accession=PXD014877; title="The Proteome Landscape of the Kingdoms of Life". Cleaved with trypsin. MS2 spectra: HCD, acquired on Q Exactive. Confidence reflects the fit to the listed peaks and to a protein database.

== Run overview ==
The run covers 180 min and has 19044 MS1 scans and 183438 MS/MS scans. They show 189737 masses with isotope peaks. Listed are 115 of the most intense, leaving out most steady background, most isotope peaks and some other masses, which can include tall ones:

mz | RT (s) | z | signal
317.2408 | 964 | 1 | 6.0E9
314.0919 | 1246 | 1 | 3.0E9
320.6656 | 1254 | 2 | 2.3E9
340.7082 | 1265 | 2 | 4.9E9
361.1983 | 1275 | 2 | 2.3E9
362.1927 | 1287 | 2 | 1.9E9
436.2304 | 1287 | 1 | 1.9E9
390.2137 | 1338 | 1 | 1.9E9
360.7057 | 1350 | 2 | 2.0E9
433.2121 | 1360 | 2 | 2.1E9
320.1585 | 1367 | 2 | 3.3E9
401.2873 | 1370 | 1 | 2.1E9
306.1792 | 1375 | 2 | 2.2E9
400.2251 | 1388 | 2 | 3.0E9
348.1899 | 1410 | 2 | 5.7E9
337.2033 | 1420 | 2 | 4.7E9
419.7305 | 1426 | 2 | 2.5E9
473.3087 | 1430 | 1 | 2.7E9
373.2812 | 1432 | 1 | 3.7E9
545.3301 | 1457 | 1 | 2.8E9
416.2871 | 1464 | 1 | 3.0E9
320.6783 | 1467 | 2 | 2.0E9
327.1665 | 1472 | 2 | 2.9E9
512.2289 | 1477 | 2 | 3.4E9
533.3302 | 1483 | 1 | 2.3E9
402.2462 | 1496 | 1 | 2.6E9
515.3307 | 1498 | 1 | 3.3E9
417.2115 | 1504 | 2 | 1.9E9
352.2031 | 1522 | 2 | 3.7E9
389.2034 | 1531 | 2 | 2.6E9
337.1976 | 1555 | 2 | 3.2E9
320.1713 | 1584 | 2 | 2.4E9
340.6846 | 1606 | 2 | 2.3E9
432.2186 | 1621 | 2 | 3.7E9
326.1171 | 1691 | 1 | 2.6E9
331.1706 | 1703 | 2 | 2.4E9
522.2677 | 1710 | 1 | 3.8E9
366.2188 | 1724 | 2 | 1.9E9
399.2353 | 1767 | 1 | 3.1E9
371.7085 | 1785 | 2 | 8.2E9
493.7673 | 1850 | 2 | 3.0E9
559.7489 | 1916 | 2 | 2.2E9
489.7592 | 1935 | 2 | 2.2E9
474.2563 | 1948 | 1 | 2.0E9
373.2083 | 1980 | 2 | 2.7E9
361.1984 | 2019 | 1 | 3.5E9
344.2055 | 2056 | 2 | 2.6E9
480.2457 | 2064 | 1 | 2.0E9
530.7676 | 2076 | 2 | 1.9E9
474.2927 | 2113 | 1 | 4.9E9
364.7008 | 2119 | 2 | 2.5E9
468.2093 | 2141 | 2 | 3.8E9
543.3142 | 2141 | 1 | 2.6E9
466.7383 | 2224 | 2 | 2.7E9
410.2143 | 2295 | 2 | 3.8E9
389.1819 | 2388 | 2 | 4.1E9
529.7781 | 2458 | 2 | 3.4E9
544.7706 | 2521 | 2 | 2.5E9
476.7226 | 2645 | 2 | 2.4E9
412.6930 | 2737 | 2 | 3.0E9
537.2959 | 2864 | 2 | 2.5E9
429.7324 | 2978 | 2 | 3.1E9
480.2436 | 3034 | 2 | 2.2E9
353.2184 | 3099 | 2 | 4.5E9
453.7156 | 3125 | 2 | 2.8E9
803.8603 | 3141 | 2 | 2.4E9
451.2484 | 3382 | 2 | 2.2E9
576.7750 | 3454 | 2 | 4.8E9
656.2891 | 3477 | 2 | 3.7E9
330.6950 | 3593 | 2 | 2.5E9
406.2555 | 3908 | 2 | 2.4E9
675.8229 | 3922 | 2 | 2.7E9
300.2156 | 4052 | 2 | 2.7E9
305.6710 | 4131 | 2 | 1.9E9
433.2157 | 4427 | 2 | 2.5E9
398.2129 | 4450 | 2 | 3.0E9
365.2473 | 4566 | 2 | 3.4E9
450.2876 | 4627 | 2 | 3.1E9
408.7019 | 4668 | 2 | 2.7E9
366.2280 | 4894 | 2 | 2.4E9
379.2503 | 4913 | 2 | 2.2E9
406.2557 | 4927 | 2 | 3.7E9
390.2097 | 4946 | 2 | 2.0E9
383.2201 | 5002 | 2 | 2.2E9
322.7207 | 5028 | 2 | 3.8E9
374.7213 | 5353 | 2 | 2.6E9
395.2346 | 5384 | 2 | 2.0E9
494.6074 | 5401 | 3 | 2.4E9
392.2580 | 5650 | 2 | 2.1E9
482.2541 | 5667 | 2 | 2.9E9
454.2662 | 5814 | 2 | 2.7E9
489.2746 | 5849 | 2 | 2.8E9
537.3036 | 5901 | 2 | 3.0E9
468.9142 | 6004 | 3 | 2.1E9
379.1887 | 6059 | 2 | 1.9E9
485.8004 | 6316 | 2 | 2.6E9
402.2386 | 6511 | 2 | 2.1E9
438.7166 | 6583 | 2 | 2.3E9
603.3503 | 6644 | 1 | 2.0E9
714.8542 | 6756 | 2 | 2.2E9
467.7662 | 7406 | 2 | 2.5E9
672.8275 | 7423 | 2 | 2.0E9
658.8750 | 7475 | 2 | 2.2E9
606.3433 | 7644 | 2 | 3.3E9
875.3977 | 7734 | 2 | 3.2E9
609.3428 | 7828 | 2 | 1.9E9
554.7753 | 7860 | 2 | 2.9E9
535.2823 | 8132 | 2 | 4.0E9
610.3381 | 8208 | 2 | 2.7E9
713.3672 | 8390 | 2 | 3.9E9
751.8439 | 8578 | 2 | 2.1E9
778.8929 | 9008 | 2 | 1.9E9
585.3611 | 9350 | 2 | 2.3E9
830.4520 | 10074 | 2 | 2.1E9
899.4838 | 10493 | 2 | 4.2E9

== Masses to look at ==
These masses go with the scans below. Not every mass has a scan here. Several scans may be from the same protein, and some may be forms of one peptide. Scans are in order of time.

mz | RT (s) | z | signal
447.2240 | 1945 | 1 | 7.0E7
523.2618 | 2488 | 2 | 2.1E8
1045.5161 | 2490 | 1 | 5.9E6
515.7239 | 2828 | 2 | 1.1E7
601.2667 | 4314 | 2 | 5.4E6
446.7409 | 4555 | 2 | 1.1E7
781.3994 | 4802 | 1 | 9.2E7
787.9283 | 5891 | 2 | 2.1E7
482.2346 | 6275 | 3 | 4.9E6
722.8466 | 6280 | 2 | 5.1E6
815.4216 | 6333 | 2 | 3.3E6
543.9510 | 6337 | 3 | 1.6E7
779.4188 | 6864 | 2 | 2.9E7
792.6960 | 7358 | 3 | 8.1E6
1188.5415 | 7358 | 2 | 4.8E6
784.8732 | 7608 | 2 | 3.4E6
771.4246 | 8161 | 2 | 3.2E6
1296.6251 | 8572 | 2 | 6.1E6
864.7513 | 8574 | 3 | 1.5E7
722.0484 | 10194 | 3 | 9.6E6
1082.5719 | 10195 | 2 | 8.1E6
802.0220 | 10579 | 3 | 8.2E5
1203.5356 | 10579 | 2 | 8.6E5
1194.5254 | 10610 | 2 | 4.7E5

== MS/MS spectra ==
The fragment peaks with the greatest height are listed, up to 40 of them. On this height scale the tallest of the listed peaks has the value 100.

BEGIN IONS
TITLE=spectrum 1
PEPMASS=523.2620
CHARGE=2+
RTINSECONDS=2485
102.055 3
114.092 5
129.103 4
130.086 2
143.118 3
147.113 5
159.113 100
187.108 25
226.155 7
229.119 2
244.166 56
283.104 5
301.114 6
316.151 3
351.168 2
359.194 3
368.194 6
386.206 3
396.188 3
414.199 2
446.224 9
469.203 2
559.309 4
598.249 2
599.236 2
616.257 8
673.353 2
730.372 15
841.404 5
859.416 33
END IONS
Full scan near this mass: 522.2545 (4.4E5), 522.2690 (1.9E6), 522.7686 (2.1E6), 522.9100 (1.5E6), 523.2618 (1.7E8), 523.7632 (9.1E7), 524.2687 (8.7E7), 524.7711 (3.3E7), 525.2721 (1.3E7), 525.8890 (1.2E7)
Fragment annotation: 147.113: y1 +K, 244.166: y2 +P, 359.194: y3 +D, 446.224: y4 +S, 559.309: y5 +I, 673.353: y6 +N, 730.372: y7 +G, 859.416: y8 +E, 187.108: b2 +SV, 316.151: b3 +E, 129.103: y1-H2O, 130.086: y1-NH3, 226.155: y2-H2O, 841.404: y8-H2O, 469.203: b5-H2O, 159.113: a2, 229.119: int(VE), 283.104: int(EGN-H2O), 301.114: int(EGN), 414.199: int(EGNI), 102.055: immonium E
Best candidate: SVEGNISDPK [99%]
From: glycogenin glucosyltransferase (GYG1, A0A8V0X182)

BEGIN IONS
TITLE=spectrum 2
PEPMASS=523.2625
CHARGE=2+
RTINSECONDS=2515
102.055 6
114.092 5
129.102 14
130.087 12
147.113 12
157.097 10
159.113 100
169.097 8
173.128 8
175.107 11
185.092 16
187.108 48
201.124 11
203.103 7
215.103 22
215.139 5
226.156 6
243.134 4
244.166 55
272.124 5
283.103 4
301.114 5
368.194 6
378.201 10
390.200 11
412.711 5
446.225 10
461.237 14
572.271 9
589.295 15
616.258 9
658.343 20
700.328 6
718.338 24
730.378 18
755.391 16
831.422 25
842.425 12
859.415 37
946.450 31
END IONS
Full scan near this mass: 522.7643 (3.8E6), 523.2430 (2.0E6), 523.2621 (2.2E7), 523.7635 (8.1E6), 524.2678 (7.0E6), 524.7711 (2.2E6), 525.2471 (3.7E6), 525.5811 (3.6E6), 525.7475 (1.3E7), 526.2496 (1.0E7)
Same precursor as scan 1. Shared peaks include scan 1's b2, y1, y2, y4, y7 and y8.
Fragment annotation: 147.113: y1 +K, 244.166: y2 +P, 446.225: y4 +SD, 730.378: y7 +GNI, 859.415: y8 +E, 187.108: b2 +SV, 129.102: y1-H2O, 130.087: y1-NH3, 226.156: y2-H2O, 169.097: b2-H2O, 159.113: a2, 173.128: int(IS-CO), 201.124: int(IS), 283.103: int(EGN-H2O), 301.114: int(EGN), 102.055: immonium E
Best candidate: SVEGNISDPK [95%]
From: glycogenin glucosyltransferase (GYG1, A0A8V0X182)
Another precursor seems to contribute: VDLEQANEK, charge 2, m/z 523.26; its peaks: 215.103: b2, 390.200: y3, 461.237: y4, 589.295: y5, 718.338: y6, 831.422: y7, 946.450: y8

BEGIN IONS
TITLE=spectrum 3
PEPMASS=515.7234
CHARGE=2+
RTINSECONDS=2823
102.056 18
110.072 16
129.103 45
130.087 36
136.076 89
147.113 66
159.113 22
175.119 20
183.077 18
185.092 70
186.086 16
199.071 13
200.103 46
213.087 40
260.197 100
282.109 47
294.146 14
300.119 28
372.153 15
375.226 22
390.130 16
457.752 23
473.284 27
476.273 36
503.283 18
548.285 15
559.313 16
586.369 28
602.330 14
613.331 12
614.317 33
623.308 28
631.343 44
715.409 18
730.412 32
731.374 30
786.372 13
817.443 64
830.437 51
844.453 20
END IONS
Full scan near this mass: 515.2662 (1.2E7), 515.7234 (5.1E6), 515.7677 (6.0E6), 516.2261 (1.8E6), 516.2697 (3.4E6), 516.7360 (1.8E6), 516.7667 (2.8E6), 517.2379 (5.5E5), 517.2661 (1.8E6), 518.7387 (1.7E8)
Fragment annotation: 147.113: y1 +K, 260.197: y2 +L, 375.226: y3 +D, 476.273: y4 +T, 623.308: y5 +M(ox), 786.372: y6 +Y, 129.103: y1-H2O, 130.087: y1-NH3, 559.313: y5-CH4SO, 390.130: b3-H2O, 102.056: a1, 136.076: immonium Y
Best candidate: EDYM(ox)TDLK [98%]
From: Transmembrane protein 209 (TMEM209, A0A8V0XSX8)

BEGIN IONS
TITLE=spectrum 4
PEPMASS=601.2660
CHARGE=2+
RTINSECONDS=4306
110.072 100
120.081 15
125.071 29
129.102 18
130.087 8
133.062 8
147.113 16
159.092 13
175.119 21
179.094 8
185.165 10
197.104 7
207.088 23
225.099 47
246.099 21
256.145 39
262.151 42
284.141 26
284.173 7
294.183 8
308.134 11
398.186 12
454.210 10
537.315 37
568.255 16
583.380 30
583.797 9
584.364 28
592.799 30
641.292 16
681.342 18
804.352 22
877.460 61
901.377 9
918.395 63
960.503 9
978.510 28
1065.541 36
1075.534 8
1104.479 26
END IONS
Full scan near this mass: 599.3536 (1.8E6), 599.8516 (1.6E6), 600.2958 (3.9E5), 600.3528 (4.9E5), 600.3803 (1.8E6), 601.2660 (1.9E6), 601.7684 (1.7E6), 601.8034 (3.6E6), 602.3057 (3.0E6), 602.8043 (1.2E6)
Fragment annotation: 175.119: y1 +R, 262.151: y2 +S, 641.292: y5 +TYD, 804.352: y6 +Y, 918.395: y7 +N, 1104.479: y8 +W, 284.141: b2 +PW, 398.186: b3 +N, 901.377: y7-NH3, 256.145: a2, 159.092: immonium W
Best candidate: PWNYTYDSR [99%]
From: glycogenin glucosyltransferase (GYG1, A0A8V0X182)

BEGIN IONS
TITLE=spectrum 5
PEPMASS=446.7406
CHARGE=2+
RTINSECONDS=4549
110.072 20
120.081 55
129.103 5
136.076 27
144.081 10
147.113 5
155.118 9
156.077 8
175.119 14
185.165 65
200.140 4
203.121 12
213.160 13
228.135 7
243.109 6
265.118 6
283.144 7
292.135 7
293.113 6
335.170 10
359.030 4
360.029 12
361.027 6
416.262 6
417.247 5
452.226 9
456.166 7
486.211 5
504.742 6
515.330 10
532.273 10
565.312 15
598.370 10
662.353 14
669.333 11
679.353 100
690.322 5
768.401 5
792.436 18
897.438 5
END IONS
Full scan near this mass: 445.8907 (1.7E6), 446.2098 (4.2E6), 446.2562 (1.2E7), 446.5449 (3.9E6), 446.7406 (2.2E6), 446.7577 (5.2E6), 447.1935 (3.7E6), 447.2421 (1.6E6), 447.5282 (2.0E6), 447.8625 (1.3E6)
Fragment annotation: 175.119: y1 +R, 416.262: y4 +ALG, 515.330: y5 +V, 662.353: y6 +M(ox), 598.370: y6-CH4SO, 203.121: a2
Best candidate: VMM(ox)VALGR [75%]; alternatively VM(ox)MVALGR [15%]
From: mRNA turnover protein 4 homolog (MRTO4, Q9UKD2, Homo sapiens)
Another precursor seems to contribute: FYEEVHDLER, charge 3, m/z 446.21; its peaks: 417.247: y3, 532.273: y4, 669.333: y5, 768.401: y6, 897.438: y7

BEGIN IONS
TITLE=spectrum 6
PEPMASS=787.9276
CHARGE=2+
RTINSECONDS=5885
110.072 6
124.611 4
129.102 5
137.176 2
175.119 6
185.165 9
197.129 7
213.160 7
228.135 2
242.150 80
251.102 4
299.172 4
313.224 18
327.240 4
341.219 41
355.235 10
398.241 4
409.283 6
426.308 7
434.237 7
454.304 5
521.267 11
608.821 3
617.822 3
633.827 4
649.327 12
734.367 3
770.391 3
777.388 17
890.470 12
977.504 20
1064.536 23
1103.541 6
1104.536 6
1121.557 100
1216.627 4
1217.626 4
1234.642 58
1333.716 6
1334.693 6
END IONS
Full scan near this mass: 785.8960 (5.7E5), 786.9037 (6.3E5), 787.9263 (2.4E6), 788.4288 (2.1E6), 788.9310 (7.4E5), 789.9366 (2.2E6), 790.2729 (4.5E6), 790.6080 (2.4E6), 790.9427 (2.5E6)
Fragment annotation: 175.119: y1 +R, 434.237: y4 +GTT, 521.267: y5 +S, 649.327: y6 +Q, 777.388: y7 +Q, 890.470: y8 +L, 977.504: y9 +S, 1064.536: y10 +S, 1121.557: y11 +G, 1234.642: y12 +L, 617.822: y12^2, 1333.716: y13 +V, 242.150: b3 +GAL, 341.219: b4 +V, 454.304: b5 +L, 1103.541: y11-H2O, 1104.536: y11-NH3, 1216.627: y12-H2O, 1217.626: y12-NH3, 608.821: y12-H2O^2, 313.224: a4, 426.308: a5, 185.165: int(LV-CO), 213.160: int(LV)
Best candidate: GALVLGSSLQQSGTTR [99%]
From: glycogenin glucosyltransferase (GYG1, A0A8V0X182)

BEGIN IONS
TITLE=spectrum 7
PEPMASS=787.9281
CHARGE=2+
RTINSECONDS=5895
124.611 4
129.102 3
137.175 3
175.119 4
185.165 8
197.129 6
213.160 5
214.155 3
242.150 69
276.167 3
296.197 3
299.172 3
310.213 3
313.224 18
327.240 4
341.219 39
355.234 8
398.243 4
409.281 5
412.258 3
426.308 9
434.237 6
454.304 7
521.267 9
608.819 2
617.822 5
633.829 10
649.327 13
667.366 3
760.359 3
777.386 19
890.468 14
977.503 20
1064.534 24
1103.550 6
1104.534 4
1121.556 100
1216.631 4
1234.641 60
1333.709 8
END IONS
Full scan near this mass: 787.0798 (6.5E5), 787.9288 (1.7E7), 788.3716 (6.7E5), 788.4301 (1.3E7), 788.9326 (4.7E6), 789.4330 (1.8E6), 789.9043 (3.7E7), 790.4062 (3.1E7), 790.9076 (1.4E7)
The same precursor as scan 6 and at about the same time. Recurring here: that scan's y7, y8, y9, y10, y11, y12, y12^2 and y13.
Fragment annotation: 175.119: y1 +R, 276.167: y2 +T, 434.237: y4 +GT, 521.267: y5 +S, 649.327: y6 +Q, 777.386: y7 +Q, 890.468: y8 +L, 977.503: y9 +S, 1064.534: y10 +S, 1121.556: y11 +G, 1234.641: y12 +L, 617.822: y12^2, 1333.709: y13 +V, 242.150: b3 +GAL, 341.219: b4 +V, 454.304: b5 +L, 760.359: y7-NH3, 1103.550: y11-H2O, 1104.534: y11-NH3, 1216.631: y12-H2O, 608.819: y12-H2O^2, 214.155: a3, 313.224: a4, 426.308: a5, 185.165: int(LV-CO), 213.160: int(LV)
Best candidate: GALVLGSSLQQSGTTR [99%]
From: glycogenin glucosyltransferase (GYG1, A0A8V0X182)

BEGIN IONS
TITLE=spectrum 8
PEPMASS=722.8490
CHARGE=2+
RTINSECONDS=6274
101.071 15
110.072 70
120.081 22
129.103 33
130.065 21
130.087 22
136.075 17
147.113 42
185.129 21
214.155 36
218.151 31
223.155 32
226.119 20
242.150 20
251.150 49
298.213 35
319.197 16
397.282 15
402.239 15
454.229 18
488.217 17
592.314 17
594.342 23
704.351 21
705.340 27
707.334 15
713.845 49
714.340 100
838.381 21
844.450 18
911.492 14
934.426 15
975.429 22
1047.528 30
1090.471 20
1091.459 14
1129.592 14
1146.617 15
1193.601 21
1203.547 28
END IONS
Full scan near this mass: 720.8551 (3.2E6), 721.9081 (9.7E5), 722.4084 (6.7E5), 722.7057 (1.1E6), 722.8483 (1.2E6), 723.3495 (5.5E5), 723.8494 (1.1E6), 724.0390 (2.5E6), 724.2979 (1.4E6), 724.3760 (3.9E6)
Fragment annotation: 147.113: y1 +K, 218.151: y2 +A, 319.197: y3 +T, 592.314: y5 +SW, 707.334: y6 +D, 838.381: y7 +M, 975.429: y8 +H, 488.217: y8^2, 1090.471: y9 +D, 1203.547: y10 +L, 242.150: b2 +QL, 129.103: y1-H2O, 130.087: y1-NH3, 101.071: a1, 214.155: a2, 713.845: parent-H2O^2, 714.340: parent-NH3^2, 110.072: immonium H
Best candidate: QLLDHMDSWTAK [99%]
From: Transmembrane protein 209 (TMEM209, A0A8V0XSX8)

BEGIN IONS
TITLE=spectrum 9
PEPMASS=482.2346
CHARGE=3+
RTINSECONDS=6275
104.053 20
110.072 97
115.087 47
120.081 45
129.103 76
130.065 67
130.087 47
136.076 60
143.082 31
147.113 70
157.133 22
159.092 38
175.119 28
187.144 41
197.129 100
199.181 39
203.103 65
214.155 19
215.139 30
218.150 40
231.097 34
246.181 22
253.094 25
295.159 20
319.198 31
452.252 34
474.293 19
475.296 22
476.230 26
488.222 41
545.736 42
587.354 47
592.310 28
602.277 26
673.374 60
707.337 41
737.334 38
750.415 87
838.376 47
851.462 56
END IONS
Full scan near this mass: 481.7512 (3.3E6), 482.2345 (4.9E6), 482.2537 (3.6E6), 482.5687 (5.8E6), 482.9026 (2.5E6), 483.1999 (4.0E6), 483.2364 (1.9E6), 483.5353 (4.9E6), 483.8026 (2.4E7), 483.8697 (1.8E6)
Same neutral mass as scan 8, at another charge and at about the same time. Recurring here: scan 8's y1, y2, y3, y5, y6, y7 and y8^2.
Fragment annotation: 147.113: y1 +K, 218.150: y2 +A, 319.198: y3 +T, 592.310: y5 +SW, 707.337: y6 +D, 838.376: y7 +M, 488.222: y8^2 +H, 545.736: y9^2 +D, 602.277: y10^2 +L, 129.103: y1-H2O, 130.087: y1-NH3, 452.252: b4-H2O, 295.159: b5-H2O^2, 214.155: a2, 476.230: parent-H2O^3, 104.053: immonium M, 110.072: immonium H, 159.092: immonium W
Best candidate: QLLDHMDSWTAK [99%]
From: Transmembrane protein 209 (TMEM209, A0A8V0XSX8)

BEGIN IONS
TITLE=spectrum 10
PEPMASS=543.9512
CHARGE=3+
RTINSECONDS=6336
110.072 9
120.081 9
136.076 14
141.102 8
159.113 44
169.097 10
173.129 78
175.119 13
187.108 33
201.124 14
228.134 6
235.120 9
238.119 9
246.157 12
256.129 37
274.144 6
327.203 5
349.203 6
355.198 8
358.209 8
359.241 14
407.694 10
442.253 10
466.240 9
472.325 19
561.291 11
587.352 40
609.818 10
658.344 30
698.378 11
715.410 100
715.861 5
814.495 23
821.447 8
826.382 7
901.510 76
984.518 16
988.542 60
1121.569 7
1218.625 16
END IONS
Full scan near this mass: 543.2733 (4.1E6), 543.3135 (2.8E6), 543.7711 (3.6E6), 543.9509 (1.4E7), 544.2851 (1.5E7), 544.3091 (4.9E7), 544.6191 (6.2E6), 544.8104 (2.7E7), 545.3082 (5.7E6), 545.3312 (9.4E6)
Fragment annotation: 175.119: y1 +R, 466.240: y3 +YQ, 821.447: y6 +ELI, 984.518: y7 +Y, 1121.569: y8 +H, 561.291: y8^2, 1218.625: y9 +P, 609.818: y9^2, 658.344: y10^2 +P, 201.124: b2 +SI, 173.129: a2, 110.072: immonium H, 136.076: immonium Y
Best candidate: SINPPHYELIYQR [99%]
From: Transmembrane protein 209 (TMEM209, A0A8V0XSX8)

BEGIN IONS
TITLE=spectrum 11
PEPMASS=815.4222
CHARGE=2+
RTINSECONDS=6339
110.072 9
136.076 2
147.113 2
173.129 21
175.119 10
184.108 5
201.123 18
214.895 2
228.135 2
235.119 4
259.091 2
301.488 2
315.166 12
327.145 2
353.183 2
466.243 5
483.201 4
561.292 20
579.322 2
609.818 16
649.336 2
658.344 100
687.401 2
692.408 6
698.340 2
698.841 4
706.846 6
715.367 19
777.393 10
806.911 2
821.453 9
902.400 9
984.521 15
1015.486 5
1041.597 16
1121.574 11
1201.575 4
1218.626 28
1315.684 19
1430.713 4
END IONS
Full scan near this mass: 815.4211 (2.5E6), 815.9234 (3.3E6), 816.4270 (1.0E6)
Same neutral mass as scan 10, at another charge and at about the same time. The peaks in common include that scan's y3, y6, y7, y8, y8^2, y9, y9^2 and y10^2.
Fragment annotation: 175.119: y1 +R, 466.243: y3 +YQ, 579.322: y4 +I, 692.408: y5 +L, 821.453: y6 +E, 984.521: y7 +Y, 1121.574: y8 +H, 561.292: y8^2, 1218.626: y9 +P, 609.818: y9^2, 1315.684: y10 +P, 658.344: y10^2, 715.367: y11^2 +N, 201.123: b2 +SI, 315.166: b3 +N, 649.336: y10-H2O^2, 706.846: y11-NH3^2, 173.129: a2, 806.911: parent-NH3^2, 228.135: int(IN), 235.119: int(PH), 110.072: immonium H, 136.076: immonium Y
Best candidate: SINPPHYELIYQR [99%]
From: Transmembrane protein 209 (TMEM209, A0A8V0XSX8)

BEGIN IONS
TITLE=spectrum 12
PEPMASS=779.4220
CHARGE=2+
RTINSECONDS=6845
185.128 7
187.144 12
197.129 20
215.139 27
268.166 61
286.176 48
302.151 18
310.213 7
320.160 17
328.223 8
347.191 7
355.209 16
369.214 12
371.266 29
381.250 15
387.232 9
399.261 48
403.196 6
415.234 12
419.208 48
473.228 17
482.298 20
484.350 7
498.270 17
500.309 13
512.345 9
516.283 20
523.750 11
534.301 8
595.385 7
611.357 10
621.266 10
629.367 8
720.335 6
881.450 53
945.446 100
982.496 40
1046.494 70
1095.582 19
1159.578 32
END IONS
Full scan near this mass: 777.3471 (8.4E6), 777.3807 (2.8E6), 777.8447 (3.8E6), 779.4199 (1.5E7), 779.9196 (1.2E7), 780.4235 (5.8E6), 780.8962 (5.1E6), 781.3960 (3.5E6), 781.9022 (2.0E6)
Fragment annotation: 419.208: y3 +PM(ox)R, 621.266: y5 +SD, 720.335: y6 +V, 945.446: y8 +PQ, 473.228: y8^2, 1046.494: y9 +T, 523.750: y9^2, 1159.578: y10 +I, 215.139: b2 +LT, 286.176: b3 +A, 399.261: b4 +L, 512.345: b5 +I, 355.209: y3-CH4SO, 881.450: y8-CH4SO, 982.496: y9-CH4SO, 1095.582: y10-CH4SO, 197.129: b2-H2O, 268.166: b3-H2O, 381.250: b4-H2O, 595.385: b6-H2O, 187.144: a2, 371.266: a4, 484.350: a5, 185.128: int(AL), 310.213: int(LIT-H2O), 328.223: int(LIT)
Best candidate: LTALITPQVSDPM(ox)R [99%]
From: glycogenin glucosyltransferase (GYG1, A0A8V0X182)

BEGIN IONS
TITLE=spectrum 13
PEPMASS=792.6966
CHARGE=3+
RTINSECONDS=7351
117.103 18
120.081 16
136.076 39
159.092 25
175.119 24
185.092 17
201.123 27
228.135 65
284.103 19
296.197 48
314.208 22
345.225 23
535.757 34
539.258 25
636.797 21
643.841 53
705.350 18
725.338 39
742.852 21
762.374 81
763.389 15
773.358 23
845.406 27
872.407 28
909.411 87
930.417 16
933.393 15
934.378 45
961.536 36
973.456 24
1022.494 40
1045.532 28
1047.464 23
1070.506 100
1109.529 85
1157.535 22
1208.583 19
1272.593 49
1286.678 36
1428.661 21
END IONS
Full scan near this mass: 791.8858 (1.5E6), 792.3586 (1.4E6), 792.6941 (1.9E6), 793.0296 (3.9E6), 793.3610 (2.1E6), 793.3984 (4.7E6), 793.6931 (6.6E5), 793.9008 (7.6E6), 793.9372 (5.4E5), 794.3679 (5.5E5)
Fragment annotation: 175.119: y1 +R, 539.258: y4 +NYS, 725.338: y5 +W, 872.407: y6 +F, 973.456: y7 +T, 1070.506: y8 +P, 535.757: y8^2, 1157.535: y9 +S, 1428.661: y12 +PSS, 228.135: b2 +VQ, 930.417: b10-H2O, 120.081: immonium F, 136.076: immonium Y, 159.092: immonium W
Best candidate: VQLGSSDSSSPSSSPTFWNYSR [90%]
From: Transmembrane protein 209 (TMEM209, A0A8V0XSX8)
Another precursor seems to contribute: LSIYSIM(ox)GGSTDGLR, charge 2, m/z 793.40; its peaks: 201.123: b2, 314.208: b3, 345.225: y3, 705.350: y7, 762.374: y8, 909.411: y9, 1022.494: y10, 1109.529: y11, 1272.593: y12

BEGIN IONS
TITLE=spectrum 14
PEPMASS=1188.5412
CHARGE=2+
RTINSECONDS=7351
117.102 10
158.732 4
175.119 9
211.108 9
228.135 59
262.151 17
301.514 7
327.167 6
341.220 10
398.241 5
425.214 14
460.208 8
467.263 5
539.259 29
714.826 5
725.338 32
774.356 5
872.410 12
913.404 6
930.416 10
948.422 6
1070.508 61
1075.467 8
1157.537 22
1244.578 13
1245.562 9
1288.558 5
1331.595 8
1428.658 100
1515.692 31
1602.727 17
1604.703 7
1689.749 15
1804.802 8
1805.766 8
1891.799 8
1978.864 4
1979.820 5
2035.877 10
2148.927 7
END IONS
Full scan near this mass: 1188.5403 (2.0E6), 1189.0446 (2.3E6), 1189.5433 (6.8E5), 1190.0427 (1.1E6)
Same neutral mass as scan 13, at another charge and at about the same time. Shared peaks include that scan's b2, y1, y4, y5, y6, y8, y9 and y12.
Fragment annotation: 175.119: y1 +R, 262.151: y2 +S, 425.214: y3 +Y, 539.259: y4 +N, 725.338: y5 +W, 872.410: y6 +F, 1070.508: y8 +PT, 1157.537: y9 +S, 1244.578: y10 +S, 1331.595: y11 +S, 1428.658: y12 +P, 714.826: y12^2, 1515.692: y13 +S, 1602.727: y14 +S, 1689.749: y15 +S, 1804.802: y16 +D, 1891.799: y17 +S, 1978.864: y18 +S, 2035.877: y19 +G, 2148.927: y20 +L, 228.135: b2 +VQ, 341.220: b3 +L, 398.241: b4 +G, 774.356: b8, 948.422: b10 +SS, 211.108: b2-NH3, 467.263: b5-H2O, 930.416: b10-H2O, 1288.558: b14-H2O
Best candidate: VQLGSSDSSSPSSSPTFWNYSR [99%]
From: Transmembrane protein 209 (TMEM209, A0A8V0XSX8)

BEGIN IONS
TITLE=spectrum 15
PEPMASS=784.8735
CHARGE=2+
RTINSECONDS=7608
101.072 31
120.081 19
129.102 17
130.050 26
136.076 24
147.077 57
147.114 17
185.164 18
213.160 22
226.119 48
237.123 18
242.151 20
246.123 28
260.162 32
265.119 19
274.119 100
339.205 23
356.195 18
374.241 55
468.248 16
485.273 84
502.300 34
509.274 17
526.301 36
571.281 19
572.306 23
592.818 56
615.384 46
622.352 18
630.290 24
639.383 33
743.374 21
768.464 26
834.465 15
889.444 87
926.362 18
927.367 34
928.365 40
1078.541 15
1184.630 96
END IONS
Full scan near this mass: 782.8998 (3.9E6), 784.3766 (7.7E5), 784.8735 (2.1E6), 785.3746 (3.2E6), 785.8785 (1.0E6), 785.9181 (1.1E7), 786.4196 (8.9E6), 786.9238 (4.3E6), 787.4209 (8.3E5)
Fragment annotation: 147.077: y1 +Q, 260.162: y2 +L, 485.273: y4 +PQ, 572.306: y5 +S, 889.444: y8 +PGY, 130.050: y1-NH3, 242.151: y2-H2O, 468.248: y4-NH3, 339.205: int(PQL), 630.290: int(PGYSPQ), 101.072: immonium Q, 120.081: immonium F, 136.076: immonium Y
Best candidate: FATSC(cam)IPGYSPQLQ [90%]
From: Transmembrane protein 209 (TMEM209, A0A8V0XSX8)

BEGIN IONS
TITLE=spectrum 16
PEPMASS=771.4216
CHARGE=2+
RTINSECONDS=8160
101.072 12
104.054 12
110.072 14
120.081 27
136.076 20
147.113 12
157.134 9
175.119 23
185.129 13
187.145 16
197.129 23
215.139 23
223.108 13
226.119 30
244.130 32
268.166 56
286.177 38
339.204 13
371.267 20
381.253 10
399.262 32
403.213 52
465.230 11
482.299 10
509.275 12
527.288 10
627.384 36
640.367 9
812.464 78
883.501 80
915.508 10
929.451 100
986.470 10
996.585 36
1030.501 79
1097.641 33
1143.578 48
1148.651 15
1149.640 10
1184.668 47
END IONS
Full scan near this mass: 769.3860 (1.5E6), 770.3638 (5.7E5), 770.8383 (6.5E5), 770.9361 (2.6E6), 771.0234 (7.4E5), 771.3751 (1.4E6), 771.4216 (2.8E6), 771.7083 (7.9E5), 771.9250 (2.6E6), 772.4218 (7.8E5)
Against scan 12, this peptide measures about 16.00 Da lighter. Shared peaks include scan 12's b2, b3 and b4. Shifted by that mass, divided by the ion's charge: that scan's y3 to 403.213, y8 to 929.451, y8^2 to 465.230, y9 to 1030.501, y10 to 1143.578.
Fragment annotation: 175.119: y1 +R, 403.213: y3 +PM, 929.451: y8, 465.230: y8^2, 1030.501: y9 +T, 1143.578: y10 +I, 215.139: b2 +LT, 286.177: b3 +A, 399.262: b4 +L, 197.129: b2-H2O, 268.166: b3-H2O, 381.253: b4-H2O, 187.145: a2, 371.267: a4, 157.134: int(AL-CO), 185.129: int(AL), 226.119: int(PQ), 101.072: immonium Q, 104.054: immonium M
Best candidate: LTALITPQVSDPMR [99%]
From: glycogenin glucosyltransferase (GYG1, A0A8V0X182)
Another precursor seems to contribute: AATLSTLAGQPLLER, charge 2, m/z 770.94; its peaks: 244.130: b3, 627.384: y5, 812.464: y7, 883.501: y8, 996.585: y9, 1184.668: y11

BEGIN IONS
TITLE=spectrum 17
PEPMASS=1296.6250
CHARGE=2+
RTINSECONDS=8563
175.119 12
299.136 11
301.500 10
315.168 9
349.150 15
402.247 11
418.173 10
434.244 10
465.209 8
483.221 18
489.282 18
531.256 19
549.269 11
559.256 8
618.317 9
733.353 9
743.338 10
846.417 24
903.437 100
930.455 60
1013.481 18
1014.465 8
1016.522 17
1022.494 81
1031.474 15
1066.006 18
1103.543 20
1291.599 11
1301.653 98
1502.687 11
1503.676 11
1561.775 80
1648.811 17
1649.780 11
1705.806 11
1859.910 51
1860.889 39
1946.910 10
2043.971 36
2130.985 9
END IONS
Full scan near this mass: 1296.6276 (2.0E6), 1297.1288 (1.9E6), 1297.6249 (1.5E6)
Fragment annotation: 175.119: y1 +R, 402.247: y4 +GGL, 489.282: y5 +S, 618.317: y6 +E, 846.417: y8 +PM, 903.437: y9 +G, 1016.522: y10 +I, 1103.543: y11 +S, 1301.653: y13 +PT, 1561.775: y15 +PY, 1648.811: y16 +S, 1705.806: y17 +G, 1859.910: y19 +PG, 930.455: y19^2, 1946.910: y20 +S, 2043.971: y21 +P, 1022.494: y21^2, 2130.985: y22 +S, 1066.006: y22^2, 315.168: b3 +ISN, 549.269: b5 +FS, 733.353: b7 +PS, 1031.474: b11, 1291.599: b13 +PY, 531.256: b5-H2O, 1013.481: b11-H2O, 1014.465: b11-NH3, 299.136: int(SPGG), 349.150: int(SNF), 483.221: int(PSPGGS), 559.256: int(PGGSPY)
Best candidate: ISNFSPSPGGSPYPTSIGPMESGGLR [99%]
From: Transmembrane protein 209 (TMEM209, A0A8V0XSX8)

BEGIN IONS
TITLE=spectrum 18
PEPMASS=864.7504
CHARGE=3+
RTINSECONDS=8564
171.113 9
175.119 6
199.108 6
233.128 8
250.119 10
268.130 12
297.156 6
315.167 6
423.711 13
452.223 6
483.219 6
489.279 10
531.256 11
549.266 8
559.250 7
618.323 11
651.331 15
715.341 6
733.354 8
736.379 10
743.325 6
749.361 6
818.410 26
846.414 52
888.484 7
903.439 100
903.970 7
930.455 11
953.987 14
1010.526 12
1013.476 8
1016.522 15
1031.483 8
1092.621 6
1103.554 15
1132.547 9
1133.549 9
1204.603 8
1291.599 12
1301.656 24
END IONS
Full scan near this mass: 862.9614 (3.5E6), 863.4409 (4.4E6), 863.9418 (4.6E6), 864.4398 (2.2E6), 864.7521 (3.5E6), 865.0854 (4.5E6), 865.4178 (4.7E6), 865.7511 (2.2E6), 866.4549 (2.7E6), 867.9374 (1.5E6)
Same neutral mass as scan 17, in a different charge state and at about the same time. Shared peaks include scan 17's y5, y6, y8, y9, y10, y11, y13 and y19^2.
Fragment annotation: 175.119: y1 +R, 489.279: y5, 618.323: y6 +E, 749.361: y7 +M, 846.414: y8 +P, 423.711: y8^2, 903.439: y9 +G, 452.223: y9^2, 1016.522: y10 +I, 1103.554: y11 +S, 1204.603: y12 +T, 1301.656: y13 +P, 651.331: y13^2, 930.455: y19^2, 315.167: b3 +ISN, 549.266: b5 +FS, 733.354: b7 +PS, 1031.483: b11, 1291.599: b13 +PY, 297.156: b3-H2O, 531.256: b5-H2O, 715.341: b7-H2O, 1013.476: b11-H2O, 171.113: int(IG), 199.108: int(PT), 483.219: int(PSPGGS), 559.250: int(PGGSPY)
Best candidate: ISNFSPSPGGSPYPTSIGPMESGGLR [99%]
From: Transmembrane protein 209 (TMEM209, A0A8V0XSX8)

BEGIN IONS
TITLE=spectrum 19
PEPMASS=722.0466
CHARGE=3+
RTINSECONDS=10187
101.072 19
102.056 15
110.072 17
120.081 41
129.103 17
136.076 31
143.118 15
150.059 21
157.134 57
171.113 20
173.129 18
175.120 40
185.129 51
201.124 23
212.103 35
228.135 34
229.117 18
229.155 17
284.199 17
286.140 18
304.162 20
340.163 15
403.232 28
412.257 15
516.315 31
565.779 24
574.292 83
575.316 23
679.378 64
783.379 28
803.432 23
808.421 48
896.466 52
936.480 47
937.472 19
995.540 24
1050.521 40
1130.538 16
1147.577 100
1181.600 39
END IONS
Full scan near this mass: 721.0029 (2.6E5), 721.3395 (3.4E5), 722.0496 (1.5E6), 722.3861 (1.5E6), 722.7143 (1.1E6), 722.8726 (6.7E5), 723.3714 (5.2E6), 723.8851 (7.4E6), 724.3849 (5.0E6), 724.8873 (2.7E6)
Fragment annotation: 175.120: y1 +R, 304.162: y2 +E, 403.232: y3 +V, 516.315: y4 +L, 679.378: y5 +Y, 808.421: y6 +E, 936.480: y7 +Q, 1050.521: y8 +N, 1147.577: y9 +P, 574.292: y9^2, 185.129: b2 +AI, 284.199: b3 +V, 412.257: b4 +Q, 575.316: b5 +Y, 803.432: b7 +LD, 565.779: y9-NH3^2, 157.134: a2, 201.124: int(LD-CO), 212.103: int(PN), 228.135: int(VQ), 229.117: int(LD), 340.163: int(PNQ), 101.072: immonium Q, 102.056: immonium E, 136.076: immonium Y
Best candidate: AIVQYLDLTPNQEYLVER [99%]
From: Transmembrane protein 209 (TMEM209, A0A8V0XSX8)

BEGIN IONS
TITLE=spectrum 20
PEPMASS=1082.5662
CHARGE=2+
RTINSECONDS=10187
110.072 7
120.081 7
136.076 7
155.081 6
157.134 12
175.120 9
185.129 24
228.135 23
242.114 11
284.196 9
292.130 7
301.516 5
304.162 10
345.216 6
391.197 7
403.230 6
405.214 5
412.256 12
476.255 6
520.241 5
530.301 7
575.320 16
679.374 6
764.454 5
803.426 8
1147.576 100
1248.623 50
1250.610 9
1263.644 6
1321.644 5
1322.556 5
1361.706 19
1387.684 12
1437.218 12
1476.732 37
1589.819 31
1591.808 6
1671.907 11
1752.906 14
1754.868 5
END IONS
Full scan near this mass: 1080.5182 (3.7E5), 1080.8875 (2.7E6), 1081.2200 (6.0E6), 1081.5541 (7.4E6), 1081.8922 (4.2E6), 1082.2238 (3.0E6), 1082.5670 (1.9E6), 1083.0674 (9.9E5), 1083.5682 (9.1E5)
The same neutral mass as scan 19, at another charge and at about the same time. The peaks in common include scan 19's b4, b5, b7, y1, y2, y3, y5 and y9.
Fragment annotation: 175.120: y1 +R, 304.162: y2 +E, 403.230: y3 +V, 679.374: y5 +YL, 1147.576: y9, 1248.623: y10 +T, 1361.706: y11 +L, 1476.732: y12 +D, 1589.819: y13 +L, 185.129: b2 +AI, 284.196: b3 +V, 412.256: b4 +Q, 575.320: b5 +Y, 803.426: b7 +LD, 157.134: a2, 228.135: int(VQ), 292.130: int(QY), 391.197: int(VQY), 405.214: int(QYL), 520.241: int(QYLD), 136.076: immonium Y
Best candidate: AIVQYLDLTPNQEYLVER [99%]
From: Transmembrane protein 209 (TMEM209, A0A8V0XSX8)

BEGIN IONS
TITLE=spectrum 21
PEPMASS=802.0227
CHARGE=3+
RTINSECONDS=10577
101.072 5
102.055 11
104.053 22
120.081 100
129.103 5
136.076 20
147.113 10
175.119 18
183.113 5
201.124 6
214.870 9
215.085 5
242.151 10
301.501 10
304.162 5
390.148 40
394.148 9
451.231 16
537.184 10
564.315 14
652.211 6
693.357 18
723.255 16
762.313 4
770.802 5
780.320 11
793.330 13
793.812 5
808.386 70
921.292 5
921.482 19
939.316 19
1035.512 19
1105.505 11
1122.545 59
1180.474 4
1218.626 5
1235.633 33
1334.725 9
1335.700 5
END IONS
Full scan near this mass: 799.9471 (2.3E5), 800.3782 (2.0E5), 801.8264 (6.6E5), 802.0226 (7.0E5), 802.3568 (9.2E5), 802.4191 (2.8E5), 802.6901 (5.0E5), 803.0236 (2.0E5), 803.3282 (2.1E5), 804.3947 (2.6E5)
Fragment annotation: 175.119: y1 +R, 304.162: y2 +E, 451.231: y3 +F, 564.315: y4 +L, 693.357: y5 +E, 808.386: y6 +D, 1035.512: y8 +NI, 1122.545: y9 +S, 1235.633: y10 +L, 390.148: b3 +C(pyrocam)VF, 537.184: b4 +M(ox), 652.211: b5 +D, 723.255: b6 +A, 939.316: b8 +DT, 215.085: a2, 183.113: int(LS-H2O), 201.124: int(LS), 102.055: immonium E, 104.053: immonium M, 120.081: immonium F
Best candidate: C(pyrocam)VFM(ox)DADTMVLSNIDELFER [70%]
From: glycogenin glucosyltransferase (GYG1, A0A8V0X182), if the peptide is right

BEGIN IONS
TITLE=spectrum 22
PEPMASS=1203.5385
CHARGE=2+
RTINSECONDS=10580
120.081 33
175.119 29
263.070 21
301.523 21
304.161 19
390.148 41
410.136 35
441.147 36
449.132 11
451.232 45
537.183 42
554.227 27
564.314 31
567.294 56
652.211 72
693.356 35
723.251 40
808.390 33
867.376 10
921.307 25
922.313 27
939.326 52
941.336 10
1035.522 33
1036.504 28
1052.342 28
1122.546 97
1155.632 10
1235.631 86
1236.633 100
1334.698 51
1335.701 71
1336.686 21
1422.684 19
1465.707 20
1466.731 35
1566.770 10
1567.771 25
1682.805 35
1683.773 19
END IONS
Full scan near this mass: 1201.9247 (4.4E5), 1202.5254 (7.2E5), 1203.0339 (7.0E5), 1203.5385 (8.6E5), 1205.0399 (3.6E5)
Fragment annotation: -
Best candidate: none found

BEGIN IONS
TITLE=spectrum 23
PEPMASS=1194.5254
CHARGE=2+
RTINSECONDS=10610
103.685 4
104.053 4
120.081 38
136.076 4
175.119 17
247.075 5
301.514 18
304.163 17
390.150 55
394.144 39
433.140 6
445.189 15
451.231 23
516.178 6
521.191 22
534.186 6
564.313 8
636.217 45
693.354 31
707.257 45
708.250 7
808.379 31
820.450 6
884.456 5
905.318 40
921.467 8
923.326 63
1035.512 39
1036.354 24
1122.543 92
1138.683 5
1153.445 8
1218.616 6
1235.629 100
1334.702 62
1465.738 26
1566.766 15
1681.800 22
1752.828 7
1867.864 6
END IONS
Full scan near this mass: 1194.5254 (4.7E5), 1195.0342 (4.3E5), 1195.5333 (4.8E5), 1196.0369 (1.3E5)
Fragment annotation: 175.119: y1 +R, 304.163: y2 +E, 451.231: y3 +F, 564.313: y4 +L, 693.354: y5 +E, 808.379: y6 +D, 921.467: y7 +I, 1035.512: y8 +N, 1122.543: y9 +S, 1235.629: y10 +L, 1334.702: y11 +V, 1465.738: y12 +M, 1566.766: y13 +T, 1681.800: y14 +D, 1752.828: y15 +A, 1867.864: y16 +D, 390.150: b3 +C(pyrocam)VF, 521.191: b4 +M, 636.217: b5 +D, 707.257: b6 +A, 923.326: b8 +DT, 1153.445: b10 +MV, 1218.616: y10-NH3, 905.318: b8-H2O, 1036.354: b9-H2O, 247.075: int(MD), 394.144: int(FMD), 433.140: int(MDAD), 104.053: immonium M, 120.081: immonium F
Best candidate: C(pyrocam)VFMDADTMVLSNIDELFER [70%]
From: glycogenin glucosyltransferase (GYG1, A0A8V0X182), if the peptide is right

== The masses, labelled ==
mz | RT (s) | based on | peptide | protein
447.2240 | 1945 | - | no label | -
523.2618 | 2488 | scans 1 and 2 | SVEGNISDPK | GYG1
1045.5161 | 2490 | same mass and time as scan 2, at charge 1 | SVEGNISDPK | GYG1
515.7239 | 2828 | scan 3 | EDYM(ox)TDLK | TMEM209
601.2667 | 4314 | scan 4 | PWNYTYDSR | GYG1
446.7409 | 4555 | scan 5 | VMM(ox)VALGR (site uncertain) | MRTO4
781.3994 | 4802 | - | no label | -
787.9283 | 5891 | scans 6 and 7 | GALVLGSSLQQSGTTR | GYG1
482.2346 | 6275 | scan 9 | QLLDHMDSWTAK | TMEM209
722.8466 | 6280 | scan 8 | QLLDHMDSWTAK | TMEM209
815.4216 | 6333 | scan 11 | SINPPHYELIYQR | TMEM209
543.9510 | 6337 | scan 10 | SINPPHYELIYQR | TMEM209
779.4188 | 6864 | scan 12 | LTALITPQVSDPM(ox)R | GYG1
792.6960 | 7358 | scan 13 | VQLGSSDSSSPSSSPTFWNYSR | TMEM209
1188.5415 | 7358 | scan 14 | VQLGSSDSSSPSSSPTFWNYSR | TMEM209
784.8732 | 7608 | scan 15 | FATSC(cam)IPGYSPQLQ | TMEM209
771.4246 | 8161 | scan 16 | LTALITPQVSDPMR | GYG1
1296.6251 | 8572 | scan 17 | ISNFSPSPGGSPYPTSIGPMESGGLR | TMEM209
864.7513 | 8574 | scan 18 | ISNFSPSPGGSPYPTSIGPMESGGLR | TMEM209
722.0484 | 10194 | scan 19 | AIVQYLDLTPNQEYLVER | TMEM209
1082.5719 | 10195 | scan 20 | AIVQYLDLTPNQEYLVER | TMEM209
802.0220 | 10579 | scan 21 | C(pyrocam)VFM(ox)DADTMVLSNIDELFER (uncertain) | GYG1, if the peptide is right
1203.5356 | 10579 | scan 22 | no label | -
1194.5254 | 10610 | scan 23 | C(pyrocam)VFMDADTMVLSNIDELFER (uncertain) | GYG1, if the peptide is right

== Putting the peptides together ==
- Scans 1, 2, 4, 6, 7, 12 and 16: 4 peptides of glycogenin glucosyltransferase (GYG1, A0A8V0X182). These scans cover residues 84-99, 101-114, 285-293 and 296-305 of its 398 residues. Scans 21 and 23 may belong here too.
- Scans 3, 8, 9, 10, 11, 13, 14, 15, 17, 18, 19 and 20: 7 peptides of Transmembrane protein 209 (TMEM209, A0A8V0XSX8). These scans cover residues 153-166, 190-215, 232-239, 255-276, 326-337, 395-412 and 530-542 of its 591 residues.